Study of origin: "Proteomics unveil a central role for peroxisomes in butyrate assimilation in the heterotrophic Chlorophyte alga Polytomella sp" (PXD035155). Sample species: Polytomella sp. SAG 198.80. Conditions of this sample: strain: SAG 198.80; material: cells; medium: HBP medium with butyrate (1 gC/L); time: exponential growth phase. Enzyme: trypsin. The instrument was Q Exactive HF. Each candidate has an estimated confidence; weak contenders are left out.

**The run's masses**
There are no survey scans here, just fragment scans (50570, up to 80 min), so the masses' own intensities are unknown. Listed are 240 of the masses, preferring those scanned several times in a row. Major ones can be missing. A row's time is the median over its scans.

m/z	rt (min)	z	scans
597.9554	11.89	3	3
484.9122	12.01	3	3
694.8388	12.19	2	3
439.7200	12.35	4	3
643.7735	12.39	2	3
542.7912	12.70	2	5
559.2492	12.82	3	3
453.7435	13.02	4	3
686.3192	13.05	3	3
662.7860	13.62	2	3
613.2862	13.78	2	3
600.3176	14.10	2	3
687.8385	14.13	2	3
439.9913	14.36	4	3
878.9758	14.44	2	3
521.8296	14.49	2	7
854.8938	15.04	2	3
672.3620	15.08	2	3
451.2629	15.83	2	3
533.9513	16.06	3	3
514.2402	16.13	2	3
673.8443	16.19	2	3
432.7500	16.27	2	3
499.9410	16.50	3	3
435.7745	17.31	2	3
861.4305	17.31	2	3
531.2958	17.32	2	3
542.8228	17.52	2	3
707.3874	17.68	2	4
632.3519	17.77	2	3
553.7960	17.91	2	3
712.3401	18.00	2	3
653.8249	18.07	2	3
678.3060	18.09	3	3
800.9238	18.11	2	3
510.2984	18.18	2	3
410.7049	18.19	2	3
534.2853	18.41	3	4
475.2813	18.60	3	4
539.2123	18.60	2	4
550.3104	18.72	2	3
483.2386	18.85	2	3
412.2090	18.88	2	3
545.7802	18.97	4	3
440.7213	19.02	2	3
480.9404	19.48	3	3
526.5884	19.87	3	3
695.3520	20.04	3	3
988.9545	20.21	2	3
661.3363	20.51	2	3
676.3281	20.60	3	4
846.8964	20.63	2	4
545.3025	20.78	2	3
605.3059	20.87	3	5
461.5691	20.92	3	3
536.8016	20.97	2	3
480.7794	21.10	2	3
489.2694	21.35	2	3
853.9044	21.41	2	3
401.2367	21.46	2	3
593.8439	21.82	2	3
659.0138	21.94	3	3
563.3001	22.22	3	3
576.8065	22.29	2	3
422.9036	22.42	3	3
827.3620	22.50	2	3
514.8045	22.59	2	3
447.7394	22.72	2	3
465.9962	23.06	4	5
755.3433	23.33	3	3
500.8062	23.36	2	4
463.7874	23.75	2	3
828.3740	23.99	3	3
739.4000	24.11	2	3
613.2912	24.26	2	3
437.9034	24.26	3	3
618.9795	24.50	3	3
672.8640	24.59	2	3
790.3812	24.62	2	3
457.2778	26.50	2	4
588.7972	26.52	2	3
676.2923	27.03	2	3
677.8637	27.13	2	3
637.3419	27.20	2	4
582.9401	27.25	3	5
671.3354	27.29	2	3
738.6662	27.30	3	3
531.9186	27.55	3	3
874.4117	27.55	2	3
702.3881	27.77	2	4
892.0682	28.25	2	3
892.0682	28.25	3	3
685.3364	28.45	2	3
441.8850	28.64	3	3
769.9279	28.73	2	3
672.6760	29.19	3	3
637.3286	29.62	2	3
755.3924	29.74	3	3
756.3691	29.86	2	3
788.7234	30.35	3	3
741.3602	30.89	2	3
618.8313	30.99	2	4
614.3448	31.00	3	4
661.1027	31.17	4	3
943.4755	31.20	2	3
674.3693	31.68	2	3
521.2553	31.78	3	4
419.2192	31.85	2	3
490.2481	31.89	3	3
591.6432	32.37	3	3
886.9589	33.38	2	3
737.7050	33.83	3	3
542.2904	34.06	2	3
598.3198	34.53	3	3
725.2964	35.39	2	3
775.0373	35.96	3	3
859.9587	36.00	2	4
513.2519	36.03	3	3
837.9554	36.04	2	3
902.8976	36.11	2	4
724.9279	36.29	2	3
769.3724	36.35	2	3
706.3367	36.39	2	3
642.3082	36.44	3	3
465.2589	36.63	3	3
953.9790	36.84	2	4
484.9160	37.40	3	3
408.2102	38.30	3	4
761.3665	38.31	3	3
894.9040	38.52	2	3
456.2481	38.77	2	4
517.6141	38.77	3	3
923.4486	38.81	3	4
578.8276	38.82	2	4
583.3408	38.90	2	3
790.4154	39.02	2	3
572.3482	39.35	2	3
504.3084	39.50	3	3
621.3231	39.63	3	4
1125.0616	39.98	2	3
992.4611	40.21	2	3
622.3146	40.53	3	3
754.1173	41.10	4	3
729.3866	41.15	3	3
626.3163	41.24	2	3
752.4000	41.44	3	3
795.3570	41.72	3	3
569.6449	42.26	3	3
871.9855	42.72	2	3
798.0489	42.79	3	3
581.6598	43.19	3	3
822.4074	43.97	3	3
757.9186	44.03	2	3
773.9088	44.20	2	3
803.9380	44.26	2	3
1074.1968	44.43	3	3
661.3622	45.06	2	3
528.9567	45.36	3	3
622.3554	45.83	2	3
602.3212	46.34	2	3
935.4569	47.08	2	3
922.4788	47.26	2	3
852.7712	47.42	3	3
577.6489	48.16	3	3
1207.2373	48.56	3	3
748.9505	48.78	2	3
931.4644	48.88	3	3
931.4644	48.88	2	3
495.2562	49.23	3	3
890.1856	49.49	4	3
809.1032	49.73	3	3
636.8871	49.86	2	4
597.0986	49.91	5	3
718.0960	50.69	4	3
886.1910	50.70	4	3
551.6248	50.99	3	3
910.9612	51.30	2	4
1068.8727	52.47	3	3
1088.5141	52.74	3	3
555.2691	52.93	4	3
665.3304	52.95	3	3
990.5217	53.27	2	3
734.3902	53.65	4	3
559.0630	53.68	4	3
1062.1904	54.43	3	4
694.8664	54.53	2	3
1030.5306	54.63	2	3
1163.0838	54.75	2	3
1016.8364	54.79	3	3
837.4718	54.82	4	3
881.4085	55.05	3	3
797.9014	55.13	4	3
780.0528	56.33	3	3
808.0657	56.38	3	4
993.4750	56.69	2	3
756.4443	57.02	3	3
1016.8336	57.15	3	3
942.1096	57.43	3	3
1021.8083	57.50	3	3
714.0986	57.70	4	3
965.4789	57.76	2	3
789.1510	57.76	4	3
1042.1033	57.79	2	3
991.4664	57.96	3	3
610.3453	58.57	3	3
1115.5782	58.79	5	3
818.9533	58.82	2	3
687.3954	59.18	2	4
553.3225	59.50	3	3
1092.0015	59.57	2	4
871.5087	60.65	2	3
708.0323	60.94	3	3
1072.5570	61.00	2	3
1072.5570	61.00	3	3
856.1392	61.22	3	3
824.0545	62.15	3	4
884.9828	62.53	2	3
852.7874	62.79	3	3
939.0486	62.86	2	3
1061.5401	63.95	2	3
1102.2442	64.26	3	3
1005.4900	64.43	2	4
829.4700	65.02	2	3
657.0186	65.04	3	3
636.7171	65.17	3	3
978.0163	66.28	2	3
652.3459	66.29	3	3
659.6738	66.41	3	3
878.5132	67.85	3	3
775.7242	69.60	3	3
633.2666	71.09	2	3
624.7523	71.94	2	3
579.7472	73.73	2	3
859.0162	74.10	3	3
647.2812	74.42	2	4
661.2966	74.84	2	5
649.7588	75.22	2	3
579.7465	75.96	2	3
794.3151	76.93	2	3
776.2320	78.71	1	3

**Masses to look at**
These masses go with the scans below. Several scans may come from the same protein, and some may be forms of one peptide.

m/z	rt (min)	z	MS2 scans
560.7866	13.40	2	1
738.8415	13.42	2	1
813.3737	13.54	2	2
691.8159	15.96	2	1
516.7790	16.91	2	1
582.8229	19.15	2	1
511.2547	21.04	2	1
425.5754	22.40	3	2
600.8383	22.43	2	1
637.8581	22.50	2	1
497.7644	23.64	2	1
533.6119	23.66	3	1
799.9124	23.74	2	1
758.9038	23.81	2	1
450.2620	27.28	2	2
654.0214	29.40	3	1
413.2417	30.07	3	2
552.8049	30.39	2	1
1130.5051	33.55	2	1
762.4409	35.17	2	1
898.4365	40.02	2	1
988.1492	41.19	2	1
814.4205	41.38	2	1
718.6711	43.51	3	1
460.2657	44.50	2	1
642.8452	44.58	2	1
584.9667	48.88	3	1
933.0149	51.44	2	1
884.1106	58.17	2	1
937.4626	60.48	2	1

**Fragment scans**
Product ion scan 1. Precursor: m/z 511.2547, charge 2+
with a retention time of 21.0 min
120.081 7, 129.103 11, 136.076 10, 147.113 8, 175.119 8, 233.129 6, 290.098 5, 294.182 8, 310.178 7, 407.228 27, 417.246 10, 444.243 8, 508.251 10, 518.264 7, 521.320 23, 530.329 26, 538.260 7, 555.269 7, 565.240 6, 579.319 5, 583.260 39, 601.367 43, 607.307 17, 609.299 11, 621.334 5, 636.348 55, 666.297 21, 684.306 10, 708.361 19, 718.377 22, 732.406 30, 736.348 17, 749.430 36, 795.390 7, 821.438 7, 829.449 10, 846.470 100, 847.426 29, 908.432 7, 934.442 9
Assignments: 175.119 (y1), 417.246 (y3), 530.329 (y4), 601.367 (y5), 732.406 (y6), 847.426 (y7), 290.098 (b3)
Sequences that fit:
#1 SSDMALLER: 99%
Source protein: Small-subunit processome Utp12 domain-containing protein (PPAR00522_LOCUS497, A0A7S0Y9E1, Polytomella parva)

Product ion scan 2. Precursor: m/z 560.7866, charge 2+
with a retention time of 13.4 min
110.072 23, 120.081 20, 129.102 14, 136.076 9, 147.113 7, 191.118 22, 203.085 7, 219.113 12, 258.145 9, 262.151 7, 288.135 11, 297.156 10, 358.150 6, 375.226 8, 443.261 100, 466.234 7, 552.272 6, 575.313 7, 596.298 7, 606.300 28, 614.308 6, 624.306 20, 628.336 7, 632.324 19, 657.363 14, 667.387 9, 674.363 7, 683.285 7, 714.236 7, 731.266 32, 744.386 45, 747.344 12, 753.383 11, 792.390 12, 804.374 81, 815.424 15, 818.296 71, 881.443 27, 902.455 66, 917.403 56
Assignments: 147.113 (y1), 443.261 (y4), 657.363 (y6), 744.386 (y7), 815.424 (y8), 902.455 (y9), 219.113 (b2), 129.102 (y1-H2O), 258.145 (y2-NH3), 288.135 (b3-H2O), 191.118 (a2), 552.272 (precursor-NH3++), 297.156 (PAQ internal), 120.081 (imm(F))
Sequences that fit:
#1 AFSASVDPAQK: 99%
Source protein: Small-subunit processome Utp12 domain-containing protein (PPAR00522_LOCUS497, A0A7S0Y9E1, Polytomella parva)

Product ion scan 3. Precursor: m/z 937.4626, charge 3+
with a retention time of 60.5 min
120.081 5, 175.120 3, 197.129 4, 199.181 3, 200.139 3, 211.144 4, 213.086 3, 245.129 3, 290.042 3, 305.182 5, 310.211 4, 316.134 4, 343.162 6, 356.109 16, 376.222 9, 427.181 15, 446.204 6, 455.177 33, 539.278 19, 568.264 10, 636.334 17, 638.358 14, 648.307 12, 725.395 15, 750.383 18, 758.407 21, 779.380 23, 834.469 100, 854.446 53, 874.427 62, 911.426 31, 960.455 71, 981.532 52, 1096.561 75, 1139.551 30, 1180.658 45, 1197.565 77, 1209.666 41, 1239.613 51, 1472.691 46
Assignments: no assignments
Sequences that fit: no reliable match

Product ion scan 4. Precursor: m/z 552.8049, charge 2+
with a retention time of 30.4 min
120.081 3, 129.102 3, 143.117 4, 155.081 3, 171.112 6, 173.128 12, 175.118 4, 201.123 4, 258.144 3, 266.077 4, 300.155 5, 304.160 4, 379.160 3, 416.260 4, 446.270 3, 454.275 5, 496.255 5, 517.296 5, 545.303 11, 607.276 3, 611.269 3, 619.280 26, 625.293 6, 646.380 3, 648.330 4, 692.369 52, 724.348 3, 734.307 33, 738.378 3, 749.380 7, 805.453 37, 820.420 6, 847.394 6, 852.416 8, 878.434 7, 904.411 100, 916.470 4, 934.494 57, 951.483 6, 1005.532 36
Assignments: 175.118 (y1), 416.260 (y3), 545.303 (y4), 692.369 (y5), 805.453 (y6), 934.494 (y7), 1005.532 (y8), 171.112 (b2), 300.155 (b3), 143.117 (a2), 120.081 (imm(F))
Sequences that fit:
#1 VAEIFEQIR: 99%
Source protein: ABC transporter domain-containing protein (PPAR00522_LOCUS1619, A0A7S0UKE2, Polytomella parva)

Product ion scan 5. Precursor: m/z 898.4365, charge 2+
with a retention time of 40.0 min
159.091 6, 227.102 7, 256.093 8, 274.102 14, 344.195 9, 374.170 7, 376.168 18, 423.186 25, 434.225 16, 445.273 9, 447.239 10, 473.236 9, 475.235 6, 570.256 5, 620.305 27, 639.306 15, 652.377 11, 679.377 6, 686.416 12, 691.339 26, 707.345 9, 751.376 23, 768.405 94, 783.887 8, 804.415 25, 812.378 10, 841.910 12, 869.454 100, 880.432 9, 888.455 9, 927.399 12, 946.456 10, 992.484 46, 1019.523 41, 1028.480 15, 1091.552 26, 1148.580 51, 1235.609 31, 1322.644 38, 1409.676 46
Assignments: 434.225 (y4), 620.305 (y5), 691.339 (y6), 804.415 (y7), 1091.552 (y10), 1148.580 (y11), 1235.609 (y12), 1322.644 (y13), 1409.676 (y14), 274.102 (b3), 256.093 (b3-H2O), 159.091 (imm(W))
Sequences that fit:
#1 ASDLSSSGSTVLAWAESK: 99%
Source protein: Small-subunit processome Utp12 domain-containing protein (PPAR00522_LOCUS497, A0A7S0Y9E1, Polytomella parva)

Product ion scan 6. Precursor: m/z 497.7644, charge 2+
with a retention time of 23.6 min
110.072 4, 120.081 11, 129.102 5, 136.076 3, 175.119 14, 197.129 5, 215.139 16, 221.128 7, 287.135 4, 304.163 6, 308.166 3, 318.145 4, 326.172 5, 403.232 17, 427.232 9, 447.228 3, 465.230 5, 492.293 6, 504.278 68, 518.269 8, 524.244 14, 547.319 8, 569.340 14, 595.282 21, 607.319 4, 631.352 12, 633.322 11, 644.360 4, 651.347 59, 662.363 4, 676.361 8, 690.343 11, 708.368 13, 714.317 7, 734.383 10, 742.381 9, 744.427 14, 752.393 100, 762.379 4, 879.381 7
Assignments: 175.119 (y1), 304.163 (y2), 403.232 (y3), 504.278 (y4), 651.347 (y5), 752.393 (y6), 287.135 (y2-NH3), 734.383 (y6-H2O), 215.139 (a2), 120.081 (imm(F))
Sequences that fit:
#1 ELTFTVER: 99%
Source protein: ABC transporter domain-containing protein (PPAR00522_LOCUS1619, A0A7S0UKE2, Polytomella parva)

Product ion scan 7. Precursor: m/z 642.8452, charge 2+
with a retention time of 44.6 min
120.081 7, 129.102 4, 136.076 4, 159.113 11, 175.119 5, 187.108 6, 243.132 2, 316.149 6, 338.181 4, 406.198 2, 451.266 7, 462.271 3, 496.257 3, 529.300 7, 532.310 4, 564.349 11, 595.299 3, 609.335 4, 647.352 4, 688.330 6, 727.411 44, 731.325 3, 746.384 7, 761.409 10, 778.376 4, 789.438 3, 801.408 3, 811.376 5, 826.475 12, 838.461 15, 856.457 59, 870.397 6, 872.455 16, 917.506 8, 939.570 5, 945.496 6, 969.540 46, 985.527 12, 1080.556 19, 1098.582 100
Assignments: 175.119 (y1), 338.181 (y2), 451.266 (y3), 564.349 (y4), 727.411 (y5), 856.457 (y6), 969.540 (y7), 1098.582 (y8), 187.108 (b2), 316.149 (b3), 159.113 (a2), 243.132 (EL internal), 406.198 (LEY internal), 136.076 (imm(Y))
Sequences that fit:
#1 SVELEYLLYR: 99%
Source protein: ABC transporter domain-containing protein (PPAR00522_LOCUS1619, A0A7S0UKE2, Polytomella parva)

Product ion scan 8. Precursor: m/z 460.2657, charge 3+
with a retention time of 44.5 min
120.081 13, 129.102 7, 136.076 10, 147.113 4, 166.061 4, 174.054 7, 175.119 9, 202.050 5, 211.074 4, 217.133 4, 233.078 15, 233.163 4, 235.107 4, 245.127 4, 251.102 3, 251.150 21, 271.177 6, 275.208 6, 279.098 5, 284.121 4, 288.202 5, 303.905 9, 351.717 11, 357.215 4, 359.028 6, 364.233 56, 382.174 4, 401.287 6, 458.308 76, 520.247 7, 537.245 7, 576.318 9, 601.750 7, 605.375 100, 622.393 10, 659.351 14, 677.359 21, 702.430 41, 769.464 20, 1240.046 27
Assignments: 175.119 (y1), 288.202 (y2), 401.287 (y3), 458.308 (y4), 605.375 (y5), 702.430 (y6), 351.717 (y6++), 251.150 (b2), 364.233 (b3), 576.318 (b5), 677.359 (b6), 271.177 (y2-NH3), 659.351 (b6-H2O), 217.133 (PF-CO internal), 245.127 (PF internal), 120.081 (imm(F))
Sequences that fit:
#1 IHLPDTPFGLLR: 99%
Source protein: Inositol hexakisphosphate and diphosphoinositol-pentakisphosphate kinase (PPAR00522_LOCUS9861, A0A7S0UVY2, Polytomella parva)

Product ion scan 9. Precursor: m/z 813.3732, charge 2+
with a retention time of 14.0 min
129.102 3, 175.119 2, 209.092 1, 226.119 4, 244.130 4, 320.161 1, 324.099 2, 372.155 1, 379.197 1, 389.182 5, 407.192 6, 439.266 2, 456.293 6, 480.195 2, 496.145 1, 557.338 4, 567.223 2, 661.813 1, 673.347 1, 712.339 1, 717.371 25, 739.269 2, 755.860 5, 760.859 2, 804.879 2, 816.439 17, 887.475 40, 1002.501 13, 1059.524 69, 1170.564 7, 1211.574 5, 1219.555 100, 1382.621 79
Assignments: 175.119 (y1), 456.293 (y4), 557.338 (y5), 717.371 (y6), 816.439 (y7), 887.475 (y8), 1002.501 (y9), 1059.524 (y10), 1219.555 (y11), 1382.621 (y12), 755.860 (y13++), 244.130 (b2), 407.192 (b3), 567.223 (b4), 739.269 (b6), 439.266 (y4-NH3), 226.119 (b2-H2O), 389.182 (b3-H2O), 379.197 (a3), 324.099 (YC[+57.0215] internal), 496.145 (YC[+57.0215]GD internal)
Sequences that fit:
#1 DKYC[+57.0215]GDAVC[+57.0215]TPAIR: 99%
Source protein: FAD-binding domain-containing protein (PPAR00522_LOCUS5801, A0A7S0UUD0, Polytomella parva)

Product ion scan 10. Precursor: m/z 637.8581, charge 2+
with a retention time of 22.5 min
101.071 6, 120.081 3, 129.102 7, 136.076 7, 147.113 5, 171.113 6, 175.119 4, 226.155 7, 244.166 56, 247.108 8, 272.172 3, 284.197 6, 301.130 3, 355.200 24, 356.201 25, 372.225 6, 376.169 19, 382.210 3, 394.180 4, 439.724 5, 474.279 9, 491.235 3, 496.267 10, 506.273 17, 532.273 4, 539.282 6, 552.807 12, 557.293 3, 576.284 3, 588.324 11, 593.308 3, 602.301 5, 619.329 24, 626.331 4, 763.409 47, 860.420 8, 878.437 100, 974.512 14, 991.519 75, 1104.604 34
Assignments: 175.119 (y1), 272.172 (y2), 506.273 (y4), 763.409 (y6), 382.210 (y6++), 878.437 (y7), 439.724 (y7++), 991.519 (y8), 496.267 (y8++), 1104.604 (y9), 552.807 (y9++), 588.324 (y10++), 171.113 (b2), 284.197 (b3), 860.420 (y7-H2O), 120.081 (imm(F))
Sequences that fit:
#1 VALLDKESFPR: 99%
Source protein: FAD-binding domain-containing protein (PPAR00522_LOCUS5801, A0A7S0UUD0, Polytomella parva)

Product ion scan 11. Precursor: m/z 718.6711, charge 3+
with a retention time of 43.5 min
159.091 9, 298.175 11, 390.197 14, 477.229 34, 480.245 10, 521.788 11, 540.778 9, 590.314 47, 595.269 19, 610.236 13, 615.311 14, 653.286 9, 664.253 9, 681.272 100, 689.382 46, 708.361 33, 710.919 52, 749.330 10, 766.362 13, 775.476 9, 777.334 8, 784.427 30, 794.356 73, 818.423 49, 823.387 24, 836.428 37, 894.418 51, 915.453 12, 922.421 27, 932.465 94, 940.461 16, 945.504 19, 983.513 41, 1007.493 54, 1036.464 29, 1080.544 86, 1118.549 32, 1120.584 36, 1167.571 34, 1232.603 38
Assignments: 390.197 (y4), 477.229 (y5), 590.314 (y6), 689.382 (y7), 818.423 (y8), 932.465 (y9), 1118.549 (y10), 610.236 (b5), 681.272 (b6), 794.356 (b7), 922.421 (b8), 1036.464 (b9), 664.253 (b6-NH3), 777.334 (b7-NH3), 766.362 (a7), 894.418 (a8), 159.091 (imm(W))
Sequences that fit:
#1 NHGWDAIQNWNEVLSGGEK: 99%
Source protein: ABC transporter domain-containing protein (PPAR00522_LOCUS1619, A0A7S0UKE2, Polytomella parva)

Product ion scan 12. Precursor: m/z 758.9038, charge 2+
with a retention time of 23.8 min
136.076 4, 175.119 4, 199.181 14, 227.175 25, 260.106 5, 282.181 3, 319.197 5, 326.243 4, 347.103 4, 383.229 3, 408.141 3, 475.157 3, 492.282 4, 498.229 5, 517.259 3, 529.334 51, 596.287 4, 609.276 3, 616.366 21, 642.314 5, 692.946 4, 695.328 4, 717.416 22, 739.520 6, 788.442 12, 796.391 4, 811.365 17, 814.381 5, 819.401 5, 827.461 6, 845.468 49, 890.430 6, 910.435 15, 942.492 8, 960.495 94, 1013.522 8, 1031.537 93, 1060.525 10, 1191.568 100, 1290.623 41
Assignments: 319.197 (y3), 529.334 (y5), 616.366 (y6), 717.416 (y7), 845.468 (y9), 960.495 (y10), 1031.537 (y11), 1191.568 (y12), 596.287 (y12++), 227.175 (b2), 326.243 (b3), 827.461 (y9-H2O), 942.492 (y10-H2O), 1013.522 (y11-H2O), 199.181 (a2), 260.106 (VC[+57.0215] internal), 282.181 (PLA internal), 347.103 (C[+57.0215]AD internal), 383.229 (PLAT internal)
Sequences that fit:
#1 ILVC[+57.0215]ADGATSPLATK: 99%
Source protein: FAD-binding domain-containing protein (PPAR00522_LOCUS5801, A0A7S0UUD0, Polytomella parva)

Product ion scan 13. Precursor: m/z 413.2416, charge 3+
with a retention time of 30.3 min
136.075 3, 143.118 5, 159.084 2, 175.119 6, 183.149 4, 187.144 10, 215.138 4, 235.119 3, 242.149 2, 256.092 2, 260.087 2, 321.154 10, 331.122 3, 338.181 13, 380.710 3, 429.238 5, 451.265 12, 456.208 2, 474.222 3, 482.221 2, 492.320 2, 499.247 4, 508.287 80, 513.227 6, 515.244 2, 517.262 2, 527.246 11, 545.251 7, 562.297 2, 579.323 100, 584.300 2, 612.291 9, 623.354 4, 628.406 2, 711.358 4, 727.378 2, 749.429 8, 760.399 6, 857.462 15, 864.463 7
Assignments: no assignments
Sequences that fit: no reliable match

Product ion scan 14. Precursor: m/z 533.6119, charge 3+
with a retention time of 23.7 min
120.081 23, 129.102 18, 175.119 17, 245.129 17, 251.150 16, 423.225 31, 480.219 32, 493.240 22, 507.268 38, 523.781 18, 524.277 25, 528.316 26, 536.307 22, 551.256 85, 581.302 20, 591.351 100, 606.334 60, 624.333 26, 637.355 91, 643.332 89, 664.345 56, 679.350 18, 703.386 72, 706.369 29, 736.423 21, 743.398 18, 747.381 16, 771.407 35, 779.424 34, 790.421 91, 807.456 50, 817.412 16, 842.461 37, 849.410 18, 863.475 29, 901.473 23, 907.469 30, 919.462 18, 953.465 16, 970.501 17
Assignments: 591.351 (y5), 706.369 (y6), 251.150 (b2), 480.219 (b4), 551.256 (b5), 664.345 (b6), 129.102 (y1-H2O), 817.412 (y7-NH3), 747.381 (b7-H2O), 120.081 (imm(F))
Sequences that fit:
#1 LHNDALTQDPFISK: 90%
Source protein: FAD-binding domain-containing protein (PPAR00522_LOCUS5801, A0A7S0UUD0, Polytomella parva)

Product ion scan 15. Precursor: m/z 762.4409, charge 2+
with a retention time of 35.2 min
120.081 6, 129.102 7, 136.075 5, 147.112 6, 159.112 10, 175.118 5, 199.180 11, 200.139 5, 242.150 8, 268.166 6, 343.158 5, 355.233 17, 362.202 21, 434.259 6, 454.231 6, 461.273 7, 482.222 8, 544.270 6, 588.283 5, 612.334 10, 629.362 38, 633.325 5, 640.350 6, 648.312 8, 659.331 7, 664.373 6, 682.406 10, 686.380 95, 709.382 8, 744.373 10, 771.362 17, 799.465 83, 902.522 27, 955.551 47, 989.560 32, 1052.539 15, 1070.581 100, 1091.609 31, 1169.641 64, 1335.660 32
Assignments: 147.112 (y1), 362.202 (y3), 461.273 (y4), 629.362 (y6), 686.380 (y7), 799.465 (y8), 955.551 (y10), 1070.581 (y11), 1169.641 (y12), 355.233 (b3), 129.102 (y1-H2O), 612.334 (y6-NH3), 640.350 (y13-H2O++), 199.180 (a2), 242.150 (LQ internal), 268.166 (LGP internal), 343.158 (QVD internal)
Sequences that fit:
#1 LLQVDGVLGPAVTNK: 99%
Source protein: Uncharacterized protein (PPAR00522_LOCUS5999, A0A7S0UVK4, Polytomella parva)

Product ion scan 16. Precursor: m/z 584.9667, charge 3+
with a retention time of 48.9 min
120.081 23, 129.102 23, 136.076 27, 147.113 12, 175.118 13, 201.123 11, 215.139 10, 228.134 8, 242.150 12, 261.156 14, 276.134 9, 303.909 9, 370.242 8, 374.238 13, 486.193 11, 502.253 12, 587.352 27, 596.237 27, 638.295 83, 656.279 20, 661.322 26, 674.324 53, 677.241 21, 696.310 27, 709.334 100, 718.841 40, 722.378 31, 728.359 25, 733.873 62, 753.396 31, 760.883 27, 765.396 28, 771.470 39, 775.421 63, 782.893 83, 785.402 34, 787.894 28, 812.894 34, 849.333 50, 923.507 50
Assignments: no assignments
Sequences that fit: none found

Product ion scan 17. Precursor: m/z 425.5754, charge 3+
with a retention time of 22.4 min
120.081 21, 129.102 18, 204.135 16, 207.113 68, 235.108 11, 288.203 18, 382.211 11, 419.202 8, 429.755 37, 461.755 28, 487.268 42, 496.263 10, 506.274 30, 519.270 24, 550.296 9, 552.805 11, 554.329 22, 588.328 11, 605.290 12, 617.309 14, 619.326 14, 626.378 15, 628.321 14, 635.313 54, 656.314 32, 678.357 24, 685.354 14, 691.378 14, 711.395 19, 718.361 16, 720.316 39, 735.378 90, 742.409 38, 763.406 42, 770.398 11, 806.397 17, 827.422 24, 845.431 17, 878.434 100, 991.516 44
The same neutral mass as scan 10, at another charge and at about the same time. Recurring here: scan 10's y4, y6, y6++, y7, y8, y8++, y9++ and y10++.
Assignments: 506.274 (y4), 635.313 (y5), 763.406 (y6), 382.211 (y6++), 878.434 (y7), 991.516 (y8), 496.263 (y8++), 552.805 (y9++), 588.328 (y10++), 617.309 (y5-H2O), 120.081 (imm(F))
Sequences that fit:
#1 VALLDKESFPR: 99%
Source protein: FAD-binding domain-containing protein (PPAR00522_LOCUS5801, A0A7S0UUD0, Polytomella parva)

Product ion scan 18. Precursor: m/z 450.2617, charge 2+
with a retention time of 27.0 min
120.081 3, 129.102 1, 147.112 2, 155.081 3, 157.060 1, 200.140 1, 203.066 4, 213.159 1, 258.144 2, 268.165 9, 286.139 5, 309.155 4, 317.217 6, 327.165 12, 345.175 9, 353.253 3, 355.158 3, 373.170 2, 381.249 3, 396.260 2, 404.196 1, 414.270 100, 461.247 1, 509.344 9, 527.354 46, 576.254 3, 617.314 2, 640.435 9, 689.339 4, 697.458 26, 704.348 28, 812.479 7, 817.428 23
Assignments: 147.112 (y1), 317.217 (y3), 697.458 (y7), 812.479 (y8), 203.066 (b2), 129.102 (y1-H2O)
Sequences that fit:
#1 SDPILGGLK: 60%
Source protein: Uncharacterized protein (PPAR00522_LOCUS7997, A0A7S0YBW7, Polytomella parva), if the peptide is right

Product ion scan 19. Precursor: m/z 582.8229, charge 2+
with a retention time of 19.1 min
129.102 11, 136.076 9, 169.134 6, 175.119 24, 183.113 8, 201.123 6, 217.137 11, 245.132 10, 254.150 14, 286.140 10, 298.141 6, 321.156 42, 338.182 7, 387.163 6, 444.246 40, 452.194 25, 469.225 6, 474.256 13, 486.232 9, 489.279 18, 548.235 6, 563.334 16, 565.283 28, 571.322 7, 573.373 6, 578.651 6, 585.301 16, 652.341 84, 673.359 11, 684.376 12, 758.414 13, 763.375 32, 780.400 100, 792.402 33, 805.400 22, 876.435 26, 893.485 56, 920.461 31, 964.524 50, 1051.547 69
Assignments: 175.119 (y1), 489.279 (y4), 652.341 (y5), 780.400 (y6), 893.485 (y7), 964.524 (y8), 1051.547 (y9), 201.123 (b2), 763.375 (y6-NH3), 474.256 (y8-NH3++), 183.113 (b2-H2O), 254.150 (b3-H2O), 136.076 (imm(Y))
Sequences that fit:
#1 LSALQYSVQR: 99%
Source protein: ABC transporter domain-containing protein (PPAR00522_LOCUS1619, A0A7S0UKE2, Polytomella parva)

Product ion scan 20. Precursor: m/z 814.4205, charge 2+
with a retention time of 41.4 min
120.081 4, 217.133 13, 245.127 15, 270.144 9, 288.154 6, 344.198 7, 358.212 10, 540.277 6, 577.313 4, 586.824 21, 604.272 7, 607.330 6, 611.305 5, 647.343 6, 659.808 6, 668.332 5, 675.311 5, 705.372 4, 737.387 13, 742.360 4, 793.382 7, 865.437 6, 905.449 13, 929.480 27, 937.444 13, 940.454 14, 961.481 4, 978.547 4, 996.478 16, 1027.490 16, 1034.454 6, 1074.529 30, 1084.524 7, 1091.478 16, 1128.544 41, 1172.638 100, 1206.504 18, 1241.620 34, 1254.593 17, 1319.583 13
Assignments: 577.313 (y5), 793.382 (y7), 940.454 (y8), 1027.490 (y9), 1128.544 (y10), 1241.620 (y11), 288.154 (b3), 270.144 (b3-H2O), 120.081 (imm(F))
Sequences that fit:
#1 SSLVITSFSETLSEK: 99%
Source protein: Small-subunit processome Utp12 domain-containing protein (PPAR00522_LOCUS497, A0A7S0Y9E1, Polytomella parva)

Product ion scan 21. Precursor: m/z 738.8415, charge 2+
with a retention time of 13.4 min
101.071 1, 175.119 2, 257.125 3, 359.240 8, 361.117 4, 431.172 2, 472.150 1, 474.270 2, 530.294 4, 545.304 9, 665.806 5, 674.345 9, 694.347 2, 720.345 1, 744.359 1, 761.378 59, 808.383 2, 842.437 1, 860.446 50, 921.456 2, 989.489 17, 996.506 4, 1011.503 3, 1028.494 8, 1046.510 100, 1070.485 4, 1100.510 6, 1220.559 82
Assignments: 175.119 (y1), 359.240 (y3), 474.270 (y4), 545.304 (y5), 674.345 (y6), 761.378 (y7), 860.446 (y8), 989.489 (y9), 1046.510 (y10), 1220.559 (y11), 257.125 (b3), 431.172 (b4), 744.359 (y7-NH3), 842.437 (y8-H2O), 1028.494 (y10-H2O), 665.806 (y12-H2O++), 101.071 (a2), 361.117 (C[+71.0371]GE internal)
Sequences that fit:
#1 AGQC[+71.0371]GEVSEADLAR: 90%
Source protein: FAD-binding domain-containing protein (PPAR00522_LOCUS5801, A0A7S0UUD0, Polytomella parva)

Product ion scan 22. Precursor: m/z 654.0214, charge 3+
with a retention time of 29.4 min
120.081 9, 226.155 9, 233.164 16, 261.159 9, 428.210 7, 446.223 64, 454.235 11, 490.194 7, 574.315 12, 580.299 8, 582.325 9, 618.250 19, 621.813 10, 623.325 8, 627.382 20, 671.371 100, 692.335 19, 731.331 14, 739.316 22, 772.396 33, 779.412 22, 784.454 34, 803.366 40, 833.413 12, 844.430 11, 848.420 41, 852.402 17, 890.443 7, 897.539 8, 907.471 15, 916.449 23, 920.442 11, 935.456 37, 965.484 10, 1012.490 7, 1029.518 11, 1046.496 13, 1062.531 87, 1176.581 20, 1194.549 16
Assignments: 446.223 (y5), 574.315 (y6), 671.371 (y7), 784.454 (y8), 897.539 (y9), 261.159 (b2), 772.396 (b7), 935.456 (b8), 428.210 (y5-H2O), 1046.496 (b9-NH3), 233.164 (a2), 226.155 (KP internal), 490.194 (PDNY internal), 582.325 (PKPAST internal), 618.250 (PDNYQ internal), 731.331 (PDNYQL internal), 120.081 (imm(F))
Sequences that fit:
#1 FLGKPDNYQLLPKPASTA: 90%
Source protein: FAD-binding domain-containing protein (PPAR00522_LOCUS5801, A0A7S0UUD0, Polytomella parva)

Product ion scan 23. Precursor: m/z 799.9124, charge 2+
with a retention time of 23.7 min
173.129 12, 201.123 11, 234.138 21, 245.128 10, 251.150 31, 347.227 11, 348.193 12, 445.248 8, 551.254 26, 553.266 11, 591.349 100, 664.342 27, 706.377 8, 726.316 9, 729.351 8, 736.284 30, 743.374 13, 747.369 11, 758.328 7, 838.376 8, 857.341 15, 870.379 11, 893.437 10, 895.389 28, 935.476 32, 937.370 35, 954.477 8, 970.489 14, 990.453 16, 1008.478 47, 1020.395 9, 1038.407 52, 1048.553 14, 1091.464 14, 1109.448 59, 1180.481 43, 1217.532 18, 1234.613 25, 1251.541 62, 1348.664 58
Same neutral mass as scan 14, in a different charge state and at about the same time. Shared peaks include scan 14's b2, b5, b6, y5 and y6.
Assignments: 347.227 (y3), 591.349 (y5), 706.377 (y6), 935.476 (y8), 1048.553 (y9), 1234.613 (y11), 1348.664 (y12), 743.374 (y13++), 251.150 (b2), 551.254 (b5), 664.342 (b6), 893.437 (b8), 1008.478 (b9), 553.266 (b10++), 747.369 (b7-H2O), 990.453 (b9-H2O), 173.129 (IS-CO internal), 201.123 (IS internal), 245.128 (PF internal), 348.193 (FIS internal)
Sequences that fit:
#1 LHNDALTQDPFISK: 99%
Source protein: FAD-binding domain-containing protein (PPAR00522_LOCUS5801, A0A7S0UUD0, Polytomella parva)

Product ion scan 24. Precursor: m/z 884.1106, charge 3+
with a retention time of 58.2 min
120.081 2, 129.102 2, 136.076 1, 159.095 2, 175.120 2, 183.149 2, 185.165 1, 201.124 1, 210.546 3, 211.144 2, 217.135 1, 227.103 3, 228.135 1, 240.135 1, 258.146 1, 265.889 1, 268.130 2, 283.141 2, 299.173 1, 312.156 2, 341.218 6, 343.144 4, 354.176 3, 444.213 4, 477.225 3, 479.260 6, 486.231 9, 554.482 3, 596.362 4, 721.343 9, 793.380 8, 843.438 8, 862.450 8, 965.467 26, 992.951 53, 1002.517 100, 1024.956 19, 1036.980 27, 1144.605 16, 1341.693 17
Assignments: no assignments
Sequences that fit: no peptide assigned

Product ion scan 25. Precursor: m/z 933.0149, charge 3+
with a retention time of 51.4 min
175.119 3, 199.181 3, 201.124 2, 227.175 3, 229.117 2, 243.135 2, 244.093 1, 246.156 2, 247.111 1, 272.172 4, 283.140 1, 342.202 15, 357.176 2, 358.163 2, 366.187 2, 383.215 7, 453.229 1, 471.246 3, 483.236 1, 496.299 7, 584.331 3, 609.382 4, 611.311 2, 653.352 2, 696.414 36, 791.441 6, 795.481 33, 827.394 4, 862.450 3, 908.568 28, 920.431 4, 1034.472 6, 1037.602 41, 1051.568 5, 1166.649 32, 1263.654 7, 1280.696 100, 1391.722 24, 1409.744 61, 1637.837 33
Assignments: no assignments
Sequences that fit: unassigned

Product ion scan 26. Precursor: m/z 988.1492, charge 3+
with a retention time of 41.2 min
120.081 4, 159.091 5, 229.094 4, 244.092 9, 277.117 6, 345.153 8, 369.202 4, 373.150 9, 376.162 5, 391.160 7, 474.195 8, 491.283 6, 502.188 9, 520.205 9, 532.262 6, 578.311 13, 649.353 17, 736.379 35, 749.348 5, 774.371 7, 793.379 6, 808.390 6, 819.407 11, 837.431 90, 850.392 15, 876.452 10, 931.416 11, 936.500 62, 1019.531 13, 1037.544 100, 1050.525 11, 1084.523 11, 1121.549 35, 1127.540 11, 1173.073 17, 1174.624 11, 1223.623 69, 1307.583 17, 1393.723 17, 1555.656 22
Assignments: 491.283 (y5), 578.311 (y6), 649.353 (y7), 736.379 (y8), 837.431 (y9), 936.500 (y10), 1037.544 (y11), 1223.623 (y12), 1393.723 (y14), 876.452 (y17++), 244.092 (b2), 391.160 (b3), 520.205 (b4), 819.407 (y9-H2O), 1019.531 (y11-H2O), 373.150 (b3-H2O), 502.188 (b4-H2O), 931.416 (b9-H2O), 277.117 (FE internal), 120.081 (imm(F)), 159.091 (imm(W))
Sequences that fit:
#1 ENFEVTGATFDKETGLWTVTSASGTSVK: 90%
Source protein: FAD-binding domain-containing protein (PPAR00522_LOCUS5801, A0A7S0UUD0, Polytomella parva)

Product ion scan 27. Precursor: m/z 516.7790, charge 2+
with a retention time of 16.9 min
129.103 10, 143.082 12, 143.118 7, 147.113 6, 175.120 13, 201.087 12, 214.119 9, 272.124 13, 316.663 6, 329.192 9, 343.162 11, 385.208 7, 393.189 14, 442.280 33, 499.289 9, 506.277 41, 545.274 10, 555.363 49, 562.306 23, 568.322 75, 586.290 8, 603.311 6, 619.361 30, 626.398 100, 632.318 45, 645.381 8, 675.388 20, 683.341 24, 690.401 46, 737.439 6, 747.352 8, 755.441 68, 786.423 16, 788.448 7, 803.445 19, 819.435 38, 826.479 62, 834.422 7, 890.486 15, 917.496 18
Assignments: 175.120 (y1), 393.189 (y3), 506.277 (y4), 619.361 (y5), 690.401 (y6), 819.435 (y7), 890.486 (y8), 143.082 (b2), 214.119 (b3), 343.162 (b4), 329.192 (y3-CH4SO), 442.280 (y4-CH4SO), 555.363 (y5-CH4SO), 626.398 (y6-CH4SO), 755.441 (y7-CH4SO), 826.479 (y8-CH4SO), 272.124 (AAE internal), 385.208 (AEAI internal)
Sequences that fit:
#1 AAAEAILAM[+15.9949]R: 99%
Source protein: FAD-binding domain-containing protein (PPAR00522_LOCUS5801, A0A7S0UUD0, Polytomella parva)

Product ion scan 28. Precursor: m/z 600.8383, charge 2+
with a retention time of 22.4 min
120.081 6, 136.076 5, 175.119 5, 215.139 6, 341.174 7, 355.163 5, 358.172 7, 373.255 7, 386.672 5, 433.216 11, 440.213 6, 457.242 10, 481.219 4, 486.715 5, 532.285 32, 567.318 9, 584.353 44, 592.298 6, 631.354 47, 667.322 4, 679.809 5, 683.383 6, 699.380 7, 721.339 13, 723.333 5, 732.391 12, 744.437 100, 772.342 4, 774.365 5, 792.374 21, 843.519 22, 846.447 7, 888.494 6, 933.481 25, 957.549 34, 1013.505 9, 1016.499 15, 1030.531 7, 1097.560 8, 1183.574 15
Assignments: 175.119 (y1), 433.216 (y5), 532.285 (y6), 631.354 (y7), 744.437 (y8), 957.549 (y10), 358.172 (b4), 457.242 (b5), 440.213 (b5-NH3)
Sequences that fit:
#1 SGVNVLVVGSGGR: 99%
Source protein: phosphoribosylamine--glycine ligase (PPAR00522_LOCUS16415, A0A7S0VGP5, Polytomella parva)

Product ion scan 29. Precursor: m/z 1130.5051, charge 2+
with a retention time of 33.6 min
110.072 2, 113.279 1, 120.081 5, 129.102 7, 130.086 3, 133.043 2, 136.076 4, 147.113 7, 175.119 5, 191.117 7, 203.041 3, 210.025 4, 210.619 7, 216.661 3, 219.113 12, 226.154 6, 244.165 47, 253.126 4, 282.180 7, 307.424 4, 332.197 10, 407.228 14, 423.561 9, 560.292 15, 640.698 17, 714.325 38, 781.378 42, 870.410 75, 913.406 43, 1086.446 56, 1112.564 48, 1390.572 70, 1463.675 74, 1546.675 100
Assignments: 147.113 (y1), 244.165 (y2), 407.228 (y3), 714.325 (y5), 870.410 (y7), 219.113 (b2), 332.197 (b3), 913.406 (b9), 1546.675 (b15), 129.102 (y1-H2O), 130.086 (y1-NH3), 226.154 (y2-H2O), 781.378 (b8-H2O), 191.117 (a2), 110.072 (imm(H)), 120.081 (imm(F)), 133.043 (imm(C(cam))), 136.076 (imm(Y))
Sequences that fit:
#1 AFIEGGSHNTNFDGVC[+57.0215]FYPK: 90%
Source protein: FAD-binding domain-containing protein (PPAR00522_LOCUS5801, A0A7S0UUD0, Polytomella parva)

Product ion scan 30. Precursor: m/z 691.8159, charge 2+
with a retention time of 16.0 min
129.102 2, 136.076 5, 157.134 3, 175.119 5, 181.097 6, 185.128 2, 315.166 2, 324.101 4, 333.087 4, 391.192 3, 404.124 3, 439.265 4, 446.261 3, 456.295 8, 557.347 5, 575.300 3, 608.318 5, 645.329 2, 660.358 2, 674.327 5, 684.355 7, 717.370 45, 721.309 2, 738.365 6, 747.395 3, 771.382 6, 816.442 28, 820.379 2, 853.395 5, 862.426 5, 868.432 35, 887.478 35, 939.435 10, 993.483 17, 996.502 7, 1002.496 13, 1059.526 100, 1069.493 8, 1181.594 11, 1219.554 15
Compared with scan 9, the neutral mass is about 243.11 Da lighter. The peaks in common include scan 9's y4, y5, y6, y7, y8, y9, y10 and y11. Moved by the same mass: scan 9's b4 to 324.101 (b2 here).
Assignments: 175.119 (y1), 456.295 (y4), 557.347 (y5), 717.370 (y6), 816.442 (y7), 887.478 (y8), 1002.496 (y9), 1059.526 (y10), 1219.554 (y11), 324.101 (b2), 439.265 (y4-NH3), 157.134 (AI-CO internal), 185.128 (AI internal), 333.087 (C[+57.0215]GD internal), 404.124 (C[+57.0215]GDA internal), 136.076 (imm(Y))
Sequences that fit:
#1 YC[+57.0215]GDAVC[+57.0215]TPAIR: 99%
Source protein: FAD-binding domain-containing protein (PPAR00522_LOCUS5801, A0A7S0UUD0, Polytomella parva)

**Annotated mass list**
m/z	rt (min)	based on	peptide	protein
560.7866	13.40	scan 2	AFSASVDPAQK	Small-subunit processome Utp12 domain-containing protein (A0A7S0Y9E1)
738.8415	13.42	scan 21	AGQC[+71.0371]GEVSEADLAR	FAD-binding domain-containing protein (A0A7S0UUD0)
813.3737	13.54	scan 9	DKYC[+57.0215]GDAVC[+57.0215]TPAIR	FAD-binding domain-containing protein (A0A7S0UUD0)
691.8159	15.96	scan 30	YC[+57.0215]GDAVC[+57.0215]TPAIR	FAD-binding domain-containing protein (A0A7S0UUD0)
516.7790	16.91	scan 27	AAAEAILAM[+15.9949]R	FAD-binding domain-containing protein (A0A7S0UUD0)
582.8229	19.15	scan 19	LSALQYSVQR	ABC transporter domain-containing protein (A0A7S0UKE2)
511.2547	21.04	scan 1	SSDMALLER	Small-subunit processome Utp12 domain-containing protein (A0A7S0Y9E1)
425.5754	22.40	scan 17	VALLDKESFPR	FAD-binding domain-containing protein (A0A7S0UUD0)
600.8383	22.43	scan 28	SGVNVLVVGSGGR	phosphoribosylamine--glycine ligase (A0A7S0VGP5)
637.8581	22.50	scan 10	VALLDKESFPR	FAD-binding domain-containing protein (A0A7S0UUD0)
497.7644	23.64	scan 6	ELTFTVER	ABC transporter domain-containing protein (A0A7S0UKE2)
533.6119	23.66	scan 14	LHNDALTQDPFISK	FAD-binding domain-containing protein (A0A7S0UUD0)
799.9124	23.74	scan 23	LHNDALTQDPFISK	FAD-binding domain-containing protein (A0A7S0UUD0)
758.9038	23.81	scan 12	ILVC[+57.0215]ADGATSPLATK	FAD-binding domain-containing protein (A0A7S0UUD0)
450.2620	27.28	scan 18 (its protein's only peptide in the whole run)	SDPILGGLK (uncertain)	Uncharacterized protein (A0A7S0YBW7), if the peptide is right (rests on one peptide)
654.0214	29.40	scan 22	FLGKPDNYQLLPKPASTA	FAD-binding domain-containing protein (A0A7S0UUD0)
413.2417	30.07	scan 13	not assigned	-
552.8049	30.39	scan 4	VAEIFEQIR	ABC transporter domain-containing protein (A0A7S0UKE2)
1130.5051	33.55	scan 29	AFIEGGSHNTNFDGVC[+57.0215]FYPK	FAD-binding domain-containing protein (A0A7S0UUD0)
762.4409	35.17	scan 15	LLQVDGVLGPAVTNK	Uncharacterized protein (A0A7S0UVK4)
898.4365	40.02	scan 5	ASDLSSSGSTVLAWAESK	Small-subunit processome Utp12 domain-containing protein (A0A7S0Y9E1)
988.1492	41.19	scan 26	ENFEVTGATFDKETGLWTVTSASGTSVK	FAD-binding domain-containing protein (A0A7S0UUD0)
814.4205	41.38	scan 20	SSLVITSFSETLSEK	Small-subunit processome Utp12 domain-containing protein (A0A7S0Y9E1)
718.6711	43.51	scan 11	NHGWDAIQNWNEVLSGGEK	ABC transporter domain-containing protein (A0A7S0UKE2)
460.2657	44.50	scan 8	IHLPDTPFGLLR	Inositol hexakisphosphate and diphosphoinositol-pentakisphosphate kinase (A0A7S0UVY2)
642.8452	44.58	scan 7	SVELEYLLYR	ABC transporter domain-containing protein (A0A7S0UKE2)
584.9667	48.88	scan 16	not assigned	-
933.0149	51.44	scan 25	not assigned	-
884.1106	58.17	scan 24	not assigned	-
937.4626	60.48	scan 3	not assigned	-

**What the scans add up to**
- Scans 1, 2, 5 and 20: 4 peptides of Small-subunit processome Utp12 domain-containing protein (PPAR00522_LOCUS497, A0A7S0Y9E1, Polytomella parva). These scans cover residues 47-64, 111-136 and 670-678 of its 895 residues.
- Scans 4, 6, 7, 11 and 19: 5 peptides of ABC transporter domain-containing protein (PPAR00522_LOCUS1619, A0A7S0UKE2, Polytomella parva). These scans cover residues 315-324, 399-407, 497-504 and 609-637 of its 732 residues.
- Scans 9, 10, 12, 14, 17, 21, 22, 23, 26, 27, 29 and 30: 10 peptides of FAD-binding domain-containing protein (PPAR00522_LOCUS5801, A0A7S0UUD0, Polytomella parva). These scans cover residues 88-112, 183-210, 213-227, 242-261, 292-319, 377-386 and 481-498 of its 498 residues.